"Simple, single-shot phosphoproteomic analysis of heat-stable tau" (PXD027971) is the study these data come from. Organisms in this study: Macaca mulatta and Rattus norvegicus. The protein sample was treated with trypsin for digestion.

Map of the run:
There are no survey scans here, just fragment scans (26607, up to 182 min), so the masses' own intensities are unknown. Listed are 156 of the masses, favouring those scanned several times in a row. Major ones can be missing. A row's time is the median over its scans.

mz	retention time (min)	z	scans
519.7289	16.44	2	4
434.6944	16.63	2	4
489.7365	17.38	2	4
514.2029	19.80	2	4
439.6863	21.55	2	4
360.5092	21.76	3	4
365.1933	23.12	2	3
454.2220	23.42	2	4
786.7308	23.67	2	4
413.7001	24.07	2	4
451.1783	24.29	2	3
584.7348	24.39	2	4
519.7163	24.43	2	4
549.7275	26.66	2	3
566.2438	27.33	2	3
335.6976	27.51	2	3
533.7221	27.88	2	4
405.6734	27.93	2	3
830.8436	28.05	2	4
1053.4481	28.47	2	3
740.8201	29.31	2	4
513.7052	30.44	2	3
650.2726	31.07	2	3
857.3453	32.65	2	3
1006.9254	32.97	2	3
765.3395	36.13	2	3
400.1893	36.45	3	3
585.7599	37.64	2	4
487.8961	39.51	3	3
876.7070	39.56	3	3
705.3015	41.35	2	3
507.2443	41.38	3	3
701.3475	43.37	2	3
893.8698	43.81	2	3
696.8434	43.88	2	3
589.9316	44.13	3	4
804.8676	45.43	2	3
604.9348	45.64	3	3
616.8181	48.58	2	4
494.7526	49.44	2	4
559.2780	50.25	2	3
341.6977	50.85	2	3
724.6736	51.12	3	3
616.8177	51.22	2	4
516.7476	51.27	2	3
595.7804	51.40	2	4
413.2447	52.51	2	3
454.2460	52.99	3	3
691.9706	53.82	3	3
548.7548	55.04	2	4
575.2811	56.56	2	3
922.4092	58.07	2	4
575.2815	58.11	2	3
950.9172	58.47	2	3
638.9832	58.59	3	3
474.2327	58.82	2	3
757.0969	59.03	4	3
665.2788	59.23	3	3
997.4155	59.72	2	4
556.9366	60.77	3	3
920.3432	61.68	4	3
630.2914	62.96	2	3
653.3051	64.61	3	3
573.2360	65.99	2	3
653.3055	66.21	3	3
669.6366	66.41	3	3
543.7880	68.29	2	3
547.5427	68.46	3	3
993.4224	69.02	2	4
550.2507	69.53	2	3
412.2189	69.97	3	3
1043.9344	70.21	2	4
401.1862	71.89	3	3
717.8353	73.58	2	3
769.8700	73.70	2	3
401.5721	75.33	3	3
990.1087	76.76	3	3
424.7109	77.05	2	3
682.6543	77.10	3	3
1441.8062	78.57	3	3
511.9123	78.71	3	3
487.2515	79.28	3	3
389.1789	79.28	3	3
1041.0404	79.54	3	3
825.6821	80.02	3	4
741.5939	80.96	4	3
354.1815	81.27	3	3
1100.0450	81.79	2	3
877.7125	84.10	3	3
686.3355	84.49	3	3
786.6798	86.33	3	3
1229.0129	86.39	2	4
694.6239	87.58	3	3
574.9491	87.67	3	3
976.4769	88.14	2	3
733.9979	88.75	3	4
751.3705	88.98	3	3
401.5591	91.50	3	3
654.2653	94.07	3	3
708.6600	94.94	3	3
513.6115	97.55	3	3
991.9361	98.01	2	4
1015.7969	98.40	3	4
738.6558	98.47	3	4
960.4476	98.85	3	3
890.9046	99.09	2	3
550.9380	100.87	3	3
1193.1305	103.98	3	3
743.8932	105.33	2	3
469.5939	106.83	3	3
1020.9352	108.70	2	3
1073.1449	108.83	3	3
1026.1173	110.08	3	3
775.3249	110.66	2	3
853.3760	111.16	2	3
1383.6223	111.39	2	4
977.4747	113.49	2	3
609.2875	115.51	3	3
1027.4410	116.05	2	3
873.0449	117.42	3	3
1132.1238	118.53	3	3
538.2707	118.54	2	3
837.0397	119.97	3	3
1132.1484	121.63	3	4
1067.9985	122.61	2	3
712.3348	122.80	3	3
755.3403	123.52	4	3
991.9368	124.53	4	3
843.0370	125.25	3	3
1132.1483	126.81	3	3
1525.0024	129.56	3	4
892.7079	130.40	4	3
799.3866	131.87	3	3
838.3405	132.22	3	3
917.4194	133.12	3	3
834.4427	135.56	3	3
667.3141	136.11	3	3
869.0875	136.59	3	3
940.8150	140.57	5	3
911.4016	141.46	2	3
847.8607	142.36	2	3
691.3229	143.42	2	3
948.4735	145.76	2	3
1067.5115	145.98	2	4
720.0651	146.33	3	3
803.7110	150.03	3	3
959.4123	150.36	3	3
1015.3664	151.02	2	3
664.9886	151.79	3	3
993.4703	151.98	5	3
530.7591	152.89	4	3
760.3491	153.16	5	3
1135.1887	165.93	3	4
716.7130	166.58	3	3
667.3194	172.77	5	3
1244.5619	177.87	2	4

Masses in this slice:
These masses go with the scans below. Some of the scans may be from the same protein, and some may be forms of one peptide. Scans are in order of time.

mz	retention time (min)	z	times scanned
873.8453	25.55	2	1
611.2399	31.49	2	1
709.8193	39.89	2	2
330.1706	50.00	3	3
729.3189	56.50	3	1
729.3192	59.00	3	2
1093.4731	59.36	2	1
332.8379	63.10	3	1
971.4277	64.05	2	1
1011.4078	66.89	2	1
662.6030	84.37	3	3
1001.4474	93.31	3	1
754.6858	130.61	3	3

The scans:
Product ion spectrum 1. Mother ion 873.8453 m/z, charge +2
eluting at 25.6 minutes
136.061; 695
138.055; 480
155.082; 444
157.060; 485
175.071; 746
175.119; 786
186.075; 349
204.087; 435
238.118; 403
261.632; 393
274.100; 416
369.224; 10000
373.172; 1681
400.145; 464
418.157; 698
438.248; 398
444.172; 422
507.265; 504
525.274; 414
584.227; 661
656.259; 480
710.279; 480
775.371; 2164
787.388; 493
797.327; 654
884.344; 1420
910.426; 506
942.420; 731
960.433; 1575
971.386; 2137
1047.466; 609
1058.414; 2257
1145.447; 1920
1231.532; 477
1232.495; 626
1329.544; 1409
Possible sequences: {"ASDSGPSSSSSSSSS[Phospho]PPR": "very likely, 90%"}
Assigned peaks:
155.082 → internal-GP
157.060 → internal-SS-H2O
175.071 → internal-SS
175.119 → y1+
274.100 → b3+
369.224 → y3+
400.145 → b5-H2O+
418.157 → b5+
438.248 → y4-H3PO4+
525.274 → y5-H3PO4+
584.227 → b7-H2O+
656.259 → y13-H2O++
710.279 → y6+
797.327 → y7+
884.344 → y8+
960.433 → y10-H3PO4+
971.386 → y9+
1047.466 → y11-H3PO4+
1058.414 → y10+
1145.447 → y11+
1231.532 → y13-H3PO4+
1232.495 → y12+
1329.544 → y13+

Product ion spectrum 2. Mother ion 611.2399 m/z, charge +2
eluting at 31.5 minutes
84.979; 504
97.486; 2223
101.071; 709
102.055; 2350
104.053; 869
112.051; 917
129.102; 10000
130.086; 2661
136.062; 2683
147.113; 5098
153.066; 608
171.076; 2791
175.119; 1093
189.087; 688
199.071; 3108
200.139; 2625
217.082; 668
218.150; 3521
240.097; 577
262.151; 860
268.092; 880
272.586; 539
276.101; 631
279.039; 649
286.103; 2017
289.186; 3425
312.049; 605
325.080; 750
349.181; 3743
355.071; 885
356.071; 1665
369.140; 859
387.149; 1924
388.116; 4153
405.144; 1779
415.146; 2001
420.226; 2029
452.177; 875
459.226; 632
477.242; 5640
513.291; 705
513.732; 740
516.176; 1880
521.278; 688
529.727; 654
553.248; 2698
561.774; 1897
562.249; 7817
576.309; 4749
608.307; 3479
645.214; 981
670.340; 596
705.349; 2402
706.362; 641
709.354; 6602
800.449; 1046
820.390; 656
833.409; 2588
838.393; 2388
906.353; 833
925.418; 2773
Possible sequences: {"S[Phospho]ESETSTMAAK": "very likely, 90%", "SES[Phospho]ETSTMAAK": "long shot, 10%"}
The doubt is over which residue is modified.
Assigned peaks (top candidate):
102.055 → Imm-E
104.053 → Imm-M
129.102 → y1-H2O+
130.086 → y1-NH3+
147.113 → y1+
199.071 → b2-H3PO4+
200.139 → y2-H2O+
218.150 → y2+
279.039 → b2-H2O+
286.103 → b3-H3PO4+
289.186 → y3+
415.146 → b4-H3PO4+
420.226 → y4+
521.278 → y5+
562.249 → prec-H3PO4++
608.307 → y6+
709.354 → y7+
820.390 → y8-H2O+
838.393 → y8+
906.353 → b9-H3PO4+
925.418 → y9+

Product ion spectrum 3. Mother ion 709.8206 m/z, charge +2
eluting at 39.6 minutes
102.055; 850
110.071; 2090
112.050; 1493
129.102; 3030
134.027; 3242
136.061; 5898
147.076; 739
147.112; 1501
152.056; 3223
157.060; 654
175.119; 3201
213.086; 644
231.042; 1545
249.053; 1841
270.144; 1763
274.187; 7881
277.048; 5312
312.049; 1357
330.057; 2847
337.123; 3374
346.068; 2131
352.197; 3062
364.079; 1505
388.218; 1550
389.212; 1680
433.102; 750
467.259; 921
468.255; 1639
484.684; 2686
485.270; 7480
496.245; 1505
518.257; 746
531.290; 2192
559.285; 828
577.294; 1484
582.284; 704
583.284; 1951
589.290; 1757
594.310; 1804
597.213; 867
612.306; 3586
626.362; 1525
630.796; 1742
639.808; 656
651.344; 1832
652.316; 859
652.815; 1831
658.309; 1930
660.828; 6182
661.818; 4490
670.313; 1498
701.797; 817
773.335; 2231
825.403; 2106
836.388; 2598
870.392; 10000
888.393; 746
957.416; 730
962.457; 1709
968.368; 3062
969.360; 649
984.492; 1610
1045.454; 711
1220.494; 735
Possible sequences: {"SSIAHSSPS[Phospho]PPGSK": "near certain, 98%"}
Assigned peaks:
110.071 → Imm-H
129.102 → y1-H2O+
147.076 → a2+
147.112 → y1+
157.060 → b2-H2O+
270.144 → b3-H2O+
388.218 → y4+
467.259 → y5-H2O+
468.255 → a5+
485.270 → y5+
496.245 → b5+
583.284 → b6+
651.344 → y7-H3PO4+
660.828 → prec-H3PO4++
670.313 → b7+
825.403 → y9-H3PO4+
836.388 → b9-H3PO4+
962.457 → y10-H3PO4+

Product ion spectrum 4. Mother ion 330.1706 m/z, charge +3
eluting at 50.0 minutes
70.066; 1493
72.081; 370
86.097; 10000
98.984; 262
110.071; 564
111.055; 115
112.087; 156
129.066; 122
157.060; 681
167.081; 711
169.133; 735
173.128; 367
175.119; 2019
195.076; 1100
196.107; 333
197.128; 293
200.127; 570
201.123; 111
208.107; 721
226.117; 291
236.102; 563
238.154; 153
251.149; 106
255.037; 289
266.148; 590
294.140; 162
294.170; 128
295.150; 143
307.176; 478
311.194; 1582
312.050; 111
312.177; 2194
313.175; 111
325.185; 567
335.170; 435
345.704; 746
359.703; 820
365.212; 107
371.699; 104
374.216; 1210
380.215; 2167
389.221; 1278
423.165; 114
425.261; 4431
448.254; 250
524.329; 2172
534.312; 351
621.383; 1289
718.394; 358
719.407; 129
Possible sequences: {"LSS[Phospho]PVLHR": "near certain, 99%"}
Assigned peaks:
70.066 → Imm-P
72.081 → Imm-V
86.097 → Imm-L/I
110.071 → Imm-H
112.087 → Imm-R-NH3
169.133 → internal-PV-CO
173.128 → a2+
175.119 → y1+
197.128 → internal-PV
201.123 → b2+
251.149 → internal-LH
255.037 → internal-SS[Phospho]
295.150 → y2-NH3+
311.194 → y5++
312.177 → y2+
345.704 → y6-H3PO4++
389.221 → y7-H3PO4++
425.261 → y3+
524.329 → y4+
621.383 → y5+

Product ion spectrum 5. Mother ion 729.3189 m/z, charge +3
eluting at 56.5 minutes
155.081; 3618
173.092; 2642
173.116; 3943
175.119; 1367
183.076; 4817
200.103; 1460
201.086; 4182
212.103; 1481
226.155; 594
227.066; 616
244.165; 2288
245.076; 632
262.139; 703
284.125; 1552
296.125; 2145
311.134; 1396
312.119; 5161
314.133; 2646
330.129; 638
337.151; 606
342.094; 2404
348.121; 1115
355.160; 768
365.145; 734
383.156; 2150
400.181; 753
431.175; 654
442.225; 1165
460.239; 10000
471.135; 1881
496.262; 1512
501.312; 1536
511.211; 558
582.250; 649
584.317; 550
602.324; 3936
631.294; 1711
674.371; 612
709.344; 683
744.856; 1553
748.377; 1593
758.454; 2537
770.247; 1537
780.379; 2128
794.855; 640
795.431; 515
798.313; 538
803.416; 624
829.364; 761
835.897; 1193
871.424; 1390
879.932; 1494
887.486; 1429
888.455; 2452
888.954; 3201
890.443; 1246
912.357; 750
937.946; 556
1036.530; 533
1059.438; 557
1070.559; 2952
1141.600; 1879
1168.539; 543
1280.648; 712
Possible sequences: {"EAEAQAAM[Oxidation]EANS[Phospho]EGSLTRPK": "near certain, 99%"}
Assigned peaks:
173.092 → a2+
183.076 → b2-H2O+
201.086 → b2+
226.155 → y2-H2O+
244.165 → y2+
312.119 → b3-H2O+
330.129 → b3+
348.121 → internal-AM[Oxidation]E
383.156 → b4-H2O+
400.181 → internal-AEAQ
501.312 → y4+
511.211 → b5-H2O+
582.250 → b6-H2O+
709.344 → y13-H3PO4++
744.856 → y14-H3PO4++
758.454 → y7+
780.379 → y15-H3PO4++
829.364 → y15++
887.486 → y8+
1070.559 → y10-H3PO4+
1141.600 → y11-H3PO4+
1168.539 → y10+

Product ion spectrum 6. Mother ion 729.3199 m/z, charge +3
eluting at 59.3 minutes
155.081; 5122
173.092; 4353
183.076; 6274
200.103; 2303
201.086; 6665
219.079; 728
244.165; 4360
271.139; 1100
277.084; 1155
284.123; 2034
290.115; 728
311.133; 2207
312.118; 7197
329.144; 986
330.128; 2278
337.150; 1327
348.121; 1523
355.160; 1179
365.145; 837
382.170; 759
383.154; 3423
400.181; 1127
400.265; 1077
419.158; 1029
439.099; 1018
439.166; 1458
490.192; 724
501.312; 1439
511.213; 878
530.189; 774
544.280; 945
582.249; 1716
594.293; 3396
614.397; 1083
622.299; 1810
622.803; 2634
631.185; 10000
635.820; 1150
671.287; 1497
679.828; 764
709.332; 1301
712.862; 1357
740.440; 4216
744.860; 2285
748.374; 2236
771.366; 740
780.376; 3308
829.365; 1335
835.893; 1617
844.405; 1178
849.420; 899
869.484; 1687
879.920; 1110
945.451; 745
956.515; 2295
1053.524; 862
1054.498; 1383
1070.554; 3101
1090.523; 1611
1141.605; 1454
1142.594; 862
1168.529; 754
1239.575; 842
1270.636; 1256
The same precursor as scan 5, but 3 min later. A modification may sit on another residue here, which would move the fragments between the two sites. The peaks in common include that scan's b2+, b3+, y2+, y4+, y10+ and y15++.
Possible sequences: {"EAEAQAAM[Oxidation]EANSEGS[Phospho]LTRPK": "near certain, 98%"}
Assigned peaks:
173.092 → a2+
183.076 → b2-H2O+
200.103 → internal-AQ
201.086 → b2+
219.079 → internal-AM[Oxidation]
244.165 → y2+
271.139 → internal-AQA
277.084 → internal-M[Oxidation]E
290.115 → internal-AAM[Oxidation]
311.133 → internal-EAQ-H2O
312.118 → b3-H2O+
329.144 → internal-EAQ
330.128 → b3+
348.121 → internal-AM[Oxidation]E
383.154 → b4-H2O+
400.181 → internal-AEAQ
400.265 → y3+
419.158 → internal-AAM[Oxidation]E
501.312 → y4+
511.213 → b5-H2O+
582.249 → b6-H2O+
614.397 → y5+
635.820 → y12-H3PO4++
709.332 → y13-H3PO4++
740.440 → y7-H3PO4+
744.860 → y14-H3PO4++
780.376 → y15-H3PO4++
829.365 → y15++
844.405 → y16-H3PO4++
869.484 → y8-H3PO4+
879.920 → y17-H3PO4++
956.515 → y9-H3PO4+
1054.498 → y9+
1070.554 → y10-H3PO4+
1168.529 → y10+
1239.575 → y11+
1270.636 → y12-H3PO4+

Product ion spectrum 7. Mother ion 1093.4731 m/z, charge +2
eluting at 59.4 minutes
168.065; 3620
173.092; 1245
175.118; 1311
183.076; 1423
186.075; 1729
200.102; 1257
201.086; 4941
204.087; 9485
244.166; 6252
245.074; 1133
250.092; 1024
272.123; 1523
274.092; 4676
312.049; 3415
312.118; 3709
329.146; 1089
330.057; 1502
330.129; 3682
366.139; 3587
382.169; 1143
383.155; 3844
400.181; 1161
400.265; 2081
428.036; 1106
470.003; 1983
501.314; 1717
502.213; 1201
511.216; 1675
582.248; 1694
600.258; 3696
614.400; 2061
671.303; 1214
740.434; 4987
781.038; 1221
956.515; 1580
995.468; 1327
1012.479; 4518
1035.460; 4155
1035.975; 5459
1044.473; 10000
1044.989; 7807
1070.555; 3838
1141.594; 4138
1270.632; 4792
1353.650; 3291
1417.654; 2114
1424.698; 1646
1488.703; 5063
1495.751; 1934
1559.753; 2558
The same neutral mass as scan 5, in a different charge state, but 3 min later. A modification may sit on another residue here, which would move the fragments between the two sites. Recurring here: that scan's b2+, b3+, y2+ and y4+.
Possible sequences: {"EAEAQAAM[Oxidation]EANSEGS[Phospho]LTRPK": "very likely, 95%"}
Assigned peaks:
173.092 → a2+
183.076 → b2-H2O+
200.102 → internal-AQ
201.086 → b2+
244.166 → y2+
272.123 → internal-AEA
312.118 → b3-H2O+
329.146 → internal-EAQ
330.129 → b3+
383.155 → b4-H2O+
400.181 → internal-AEAQ
400.265 → y3+
501.314 → y4+
511.216 → b5-H2O+
582.248 → b6-H2O+
600.258 → b6+
614.400 → y5+
671.303 → b7+
740.434 → y7-H3PO4+
956.515 → y9-H3PO4+
1044.473 → prec-H3PO4++
1070.555 → y10-H3PO4+
1141.594 → y11-H3PO4+
1270.632 → y12-H3PO4+
1417.654 → y13-H3PO4+
1488.703 → y14-H3PO4+
1559.753 → y15-H3PO4+

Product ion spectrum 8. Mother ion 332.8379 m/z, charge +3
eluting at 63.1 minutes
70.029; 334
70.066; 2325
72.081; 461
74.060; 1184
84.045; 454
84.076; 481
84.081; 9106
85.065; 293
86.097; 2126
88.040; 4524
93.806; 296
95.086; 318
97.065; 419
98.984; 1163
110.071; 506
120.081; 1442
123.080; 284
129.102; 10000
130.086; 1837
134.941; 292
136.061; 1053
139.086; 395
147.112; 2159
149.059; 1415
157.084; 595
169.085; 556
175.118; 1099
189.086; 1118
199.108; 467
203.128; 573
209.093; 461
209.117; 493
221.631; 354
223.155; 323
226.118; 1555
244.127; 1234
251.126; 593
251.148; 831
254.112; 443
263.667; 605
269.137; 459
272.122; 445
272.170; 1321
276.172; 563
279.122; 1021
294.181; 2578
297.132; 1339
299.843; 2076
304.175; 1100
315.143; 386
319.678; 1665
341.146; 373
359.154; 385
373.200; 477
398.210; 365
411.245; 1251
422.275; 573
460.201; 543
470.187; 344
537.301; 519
Possible sequences: {"DKDTDKFK": "near certain, 99%"}
Assigned peaks:
74.060 → y1++
84.081 → Imm-K-NH3
88.040 → a1+
120.081 → Imm-F
129.102 → y1-H2O+
130.086 → y1-NH3+
147.112 → y1+
203.128 → y3-NH3++
226.118 → b2-H2O+
244.127 → b2+
276.172 → y2-H2O+
294.181 → y2+
319.678 → y5++
341.146 → b3-H2O+
359.154 → b3+
422.275 → y3+
460.201 → b4+
537.301 → y4+

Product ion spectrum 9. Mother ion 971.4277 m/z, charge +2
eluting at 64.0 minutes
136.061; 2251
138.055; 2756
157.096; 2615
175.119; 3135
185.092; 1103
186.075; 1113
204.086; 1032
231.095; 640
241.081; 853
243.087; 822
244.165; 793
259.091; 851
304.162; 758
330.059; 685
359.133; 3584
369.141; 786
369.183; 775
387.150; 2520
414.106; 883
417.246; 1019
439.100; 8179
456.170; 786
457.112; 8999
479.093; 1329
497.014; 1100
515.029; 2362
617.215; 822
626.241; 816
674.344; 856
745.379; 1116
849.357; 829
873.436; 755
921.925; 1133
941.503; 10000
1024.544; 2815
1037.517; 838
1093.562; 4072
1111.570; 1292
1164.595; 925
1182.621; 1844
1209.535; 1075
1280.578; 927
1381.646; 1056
Possible sequences: {"SPSDSSTAST[Phospho]PVAEQIER": "very likely, 95%", "SPSDSSTAS[Phospho]TPVAEQIER": "long shot, 5%"}
The doubt is over which residue is modified.
Assigned peaks (top candidate):
157.096 → a2+
175.119 → y1+
185.092 → b2+
304.162 → y2+
369.141 → b4-H2O+
387.150 → b4+
417.246 → y3+
456.170 → b5-H2O+
674.344 → y5+
745.379 → y6+
941.503 → y8+
1024.544 → y9-H3PO4+
1111.570 → y10-H3PO4+
1182.621 → y11-H3PO4+
1209.535 → y10+
1280.578 → y11+
1381.646 → y12+

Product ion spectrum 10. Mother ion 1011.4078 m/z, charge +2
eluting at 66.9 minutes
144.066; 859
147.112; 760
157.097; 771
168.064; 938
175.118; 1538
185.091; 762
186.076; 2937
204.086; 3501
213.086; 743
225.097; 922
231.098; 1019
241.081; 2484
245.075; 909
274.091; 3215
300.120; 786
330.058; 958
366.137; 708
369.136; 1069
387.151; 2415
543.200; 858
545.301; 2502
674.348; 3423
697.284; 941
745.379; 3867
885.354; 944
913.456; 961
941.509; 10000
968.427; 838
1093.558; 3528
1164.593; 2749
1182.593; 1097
Possible sequences: {"SPSDSS[Phospho]TAST[Phospho]PVAEQIER": "long shot, 20%", "SPSDSST[Phospho]AST[Phospho]PVAEQIER": "long shot, 15%", "SPSDS[Phospho]STAST[Phospho]PVAEQIER": "long shot, 15%", "SPSDSS[Phospho]TAS[Phospho]TPVAEQIER": "long shot, 10%"}
The doubt is over which residue is modified.
Assigned peaks (top candidate):
157.097 → a2+
175.118 → y1+
185.091 → b2+
300.120 → internal-PSD
369.136 → b4-H2O+
387.151 → b4+
543.200 → b6-H3PO4+
545.301 → y4+
674.348 → y5+
745.379 → y6+
941.509 → y8+
1182.593 → y11-H3PO4+

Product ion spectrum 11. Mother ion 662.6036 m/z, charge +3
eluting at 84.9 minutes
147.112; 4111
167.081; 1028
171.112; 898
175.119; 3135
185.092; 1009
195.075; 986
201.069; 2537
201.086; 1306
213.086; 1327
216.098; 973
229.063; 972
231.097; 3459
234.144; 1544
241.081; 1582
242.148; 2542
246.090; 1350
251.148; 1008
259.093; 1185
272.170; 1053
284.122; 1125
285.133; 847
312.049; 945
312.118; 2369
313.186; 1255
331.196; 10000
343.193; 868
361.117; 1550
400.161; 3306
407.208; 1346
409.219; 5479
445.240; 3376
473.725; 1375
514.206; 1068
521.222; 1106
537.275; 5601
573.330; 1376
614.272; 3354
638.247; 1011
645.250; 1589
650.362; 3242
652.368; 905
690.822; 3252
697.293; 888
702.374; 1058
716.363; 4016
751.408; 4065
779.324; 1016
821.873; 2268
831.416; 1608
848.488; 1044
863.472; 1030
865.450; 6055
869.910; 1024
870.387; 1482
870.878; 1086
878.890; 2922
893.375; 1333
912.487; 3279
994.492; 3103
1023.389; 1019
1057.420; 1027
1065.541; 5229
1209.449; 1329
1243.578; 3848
Possible sequences: {"MNDFHIS[Phospho]DDEEKNPSK": "near certain, 99%"}
Assigned peaks:
147.112 → y1+
229.063 → b2-NH3+
234.144 → y2+
246.090 → b2+
313.186 → y3-H2O+
331.196 → y3+
361.117 → b3+
400.161 → internal-DFH
407.208 → y7-H2O++
445.240 → y4+
473.725 → y8++
573.330 → y5+
690.822 → y12-H3PO4++
702.374 → y6+
821.873 → y14-H3PO4++
831.416 → y7+
878.890 → y15-H3PO4++
1243.578 → y11-H3PO4+

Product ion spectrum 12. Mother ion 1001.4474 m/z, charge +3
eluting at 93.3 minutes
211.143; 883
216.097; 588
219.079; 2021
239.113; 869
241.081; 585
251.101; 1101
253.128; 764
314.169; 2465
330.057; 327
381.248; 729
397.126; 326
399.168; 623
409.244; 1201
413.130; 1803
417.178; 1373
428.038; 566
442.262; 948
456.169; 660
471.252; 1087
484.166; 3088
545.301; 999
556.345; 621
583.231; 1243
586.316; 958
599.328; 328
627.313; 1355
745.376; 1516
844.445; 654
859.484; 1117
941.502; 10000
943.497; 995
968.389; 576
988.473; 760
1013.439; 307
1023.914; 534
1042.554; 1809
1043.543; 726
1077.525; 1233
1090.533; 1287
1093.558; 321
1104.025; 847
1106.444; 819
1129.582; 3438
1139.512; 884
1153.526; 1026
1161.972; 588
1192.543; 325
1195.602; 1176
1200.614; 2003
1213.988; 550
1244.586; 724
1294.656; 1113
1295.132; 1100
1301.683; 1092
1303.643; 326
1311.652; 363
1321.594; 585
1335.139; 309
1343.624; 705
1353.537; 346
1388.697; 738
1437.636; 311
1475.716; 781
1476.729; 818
Possible sequences: {"M[Oxidation]APTPIPTRS[Phospho]PS[Phospho]DSSTASTPVAEQIER": "toss-up, 45%", "M[Oxidation]APTPIPT[Phospho]RS[Phospho]PSDSSTASTPVAEQIER": "long shot, 30%", "M[Oxidation]APTPIPTRS[Phospho]PSDS[Phospho]STASTPVAEQIER": "long shot, 10%", "M[Oxidation]APTPIPT[Phospho]RSPS[Phospho]DSSTASTPVAEQIER": "long shot, 5%"}
The doubt is over which residue is modified.
Assigned peaks (top candidate):
211.143 → internal-PI
219.079 → b2+
399.168 → b4-H2O+
409.244 → internal-PTPI
417.178 → b4+
471.252 → y8++
545.301 → y4+
627.313 → b6+
745.376 → y6+
844.445 → y7+
941.502 → y8+
1042.554 → y9+
1129.582 → y10+
1139.512 → y21-H3PO4++
1200.614 → y11+
1244.586 → y23-H3PO4++
1301.683 → y12+
1343.624 → y25-H3PO4++
1388.697 → y13+
1475.716 → y14+
1476.729 → y14+ 13C

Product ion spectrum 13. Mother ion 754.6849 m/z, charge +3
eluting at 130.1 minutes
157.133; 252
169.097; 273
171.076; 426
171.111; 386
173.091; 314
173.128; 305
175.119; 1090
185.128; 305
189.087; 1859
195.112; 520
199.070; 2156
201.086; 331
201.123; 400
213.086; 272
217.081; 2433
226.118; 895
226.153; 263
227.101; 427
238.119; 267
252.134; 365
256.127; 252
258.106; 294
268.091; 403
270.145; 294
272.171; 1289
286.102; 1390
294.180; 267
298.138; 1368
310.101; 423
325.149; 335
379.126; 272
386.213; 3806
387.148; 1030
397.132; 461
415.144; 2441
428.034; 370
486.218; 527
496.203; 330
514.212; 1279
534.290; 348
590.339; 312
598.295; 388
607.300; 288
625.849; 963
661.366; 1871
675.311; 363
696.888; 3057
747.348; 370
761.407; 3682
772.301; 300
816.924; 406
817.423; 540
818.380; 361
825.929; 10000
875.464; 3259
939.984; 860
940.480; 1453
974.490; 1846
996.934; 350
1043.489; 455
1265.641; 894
Possible sequences: {"SES[Phospho]EVEEAAAIIAQRPDNPR": "near certain, 98%"}
Assigned peaks:
157.133 → internal-AI-CO
173.091 → internal-EA-CO
175.119 → y1+
185.128 → internal-AI
189.087 → a2+
199.070 → b2-H2O+
201.086 → internal-EA
213.086 → internal-PD
217.081 → b2+
272.171 → y2+
286.102 → b3-H3PO4+
386.213 → y3+
415.144 → b4-H3PO4+
514.212 → b5-H3PO4+
598.295 → y5+
625.849 → y11++
661.366 → y12++
696.888 → y13++
761.407 → y14++
772.301 → b7-H3PO4+
816.924 → y15-H2O++
817.423 → y15-NH3++
825.929 → y15++
875.464 → y16++
939.984 → y17++
940.480 → y17++ 13C
974.490 → y18-H3PO4++

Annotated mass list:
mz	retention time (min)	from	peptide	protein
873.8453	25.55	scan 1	ASDSGPSSSSSSSSS[Phospho]PPR	DBN1
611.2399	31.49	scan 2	S[Phospho]ESETSTMAAK (site uncertain)	ARK2N
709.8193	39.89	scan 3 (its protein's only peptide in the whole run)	SSIAHSSPS[Phospho]PPGSK	TOX2 (rests on one peptide)
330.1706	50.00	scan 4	LSS[Phospho]PVLHR	DBN1
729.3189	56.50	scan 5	EAEAQAAM[Oxidation]EANS[Phospho]EGSLTRPK	CPLX1
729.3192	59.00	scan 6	EAEAQAAM[Oxidation]EANSEGS[Phospho]LTRPK	CPLX1
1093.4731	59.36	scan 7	EAEAQAAM[Oxidation]EANSEGS[Phospho]LTRPK	CPLX1
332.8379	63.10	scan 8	DKDTDKFK	EIF4H
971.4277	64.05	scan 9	SPSDSSTAST[Phospho]PVAEQIER (site uncertain)	DBN1
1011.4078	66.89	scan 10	SPSDSS[Phospho]TAST[Phospho]PVAEQIER (only a guess)	DBN1, if the peptide is right
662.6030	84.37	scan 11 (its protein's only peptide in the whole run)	MNDFHIS[Phospho]DDEEKNPSK	MAP9 (rests on one peptide)
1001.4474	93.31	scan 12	M[Oxidation]APTPIPTRS[Phospho]PS[Phospho]DSSTASTPVAEQIER (site uncertain)	DBN1
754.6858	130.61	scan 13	SES[Phospho]EVEEAAAIIAQRPDNPR	DBN1

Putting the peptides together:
- Scans 1, 4, 9, 12 and 13: 5 peptides of Drebrin (DBN1, F6WFH5). These scans cover residues 140-147, 272-291, 328-345 and 374-400 of its 695 residues. Scan 10 may belong here too.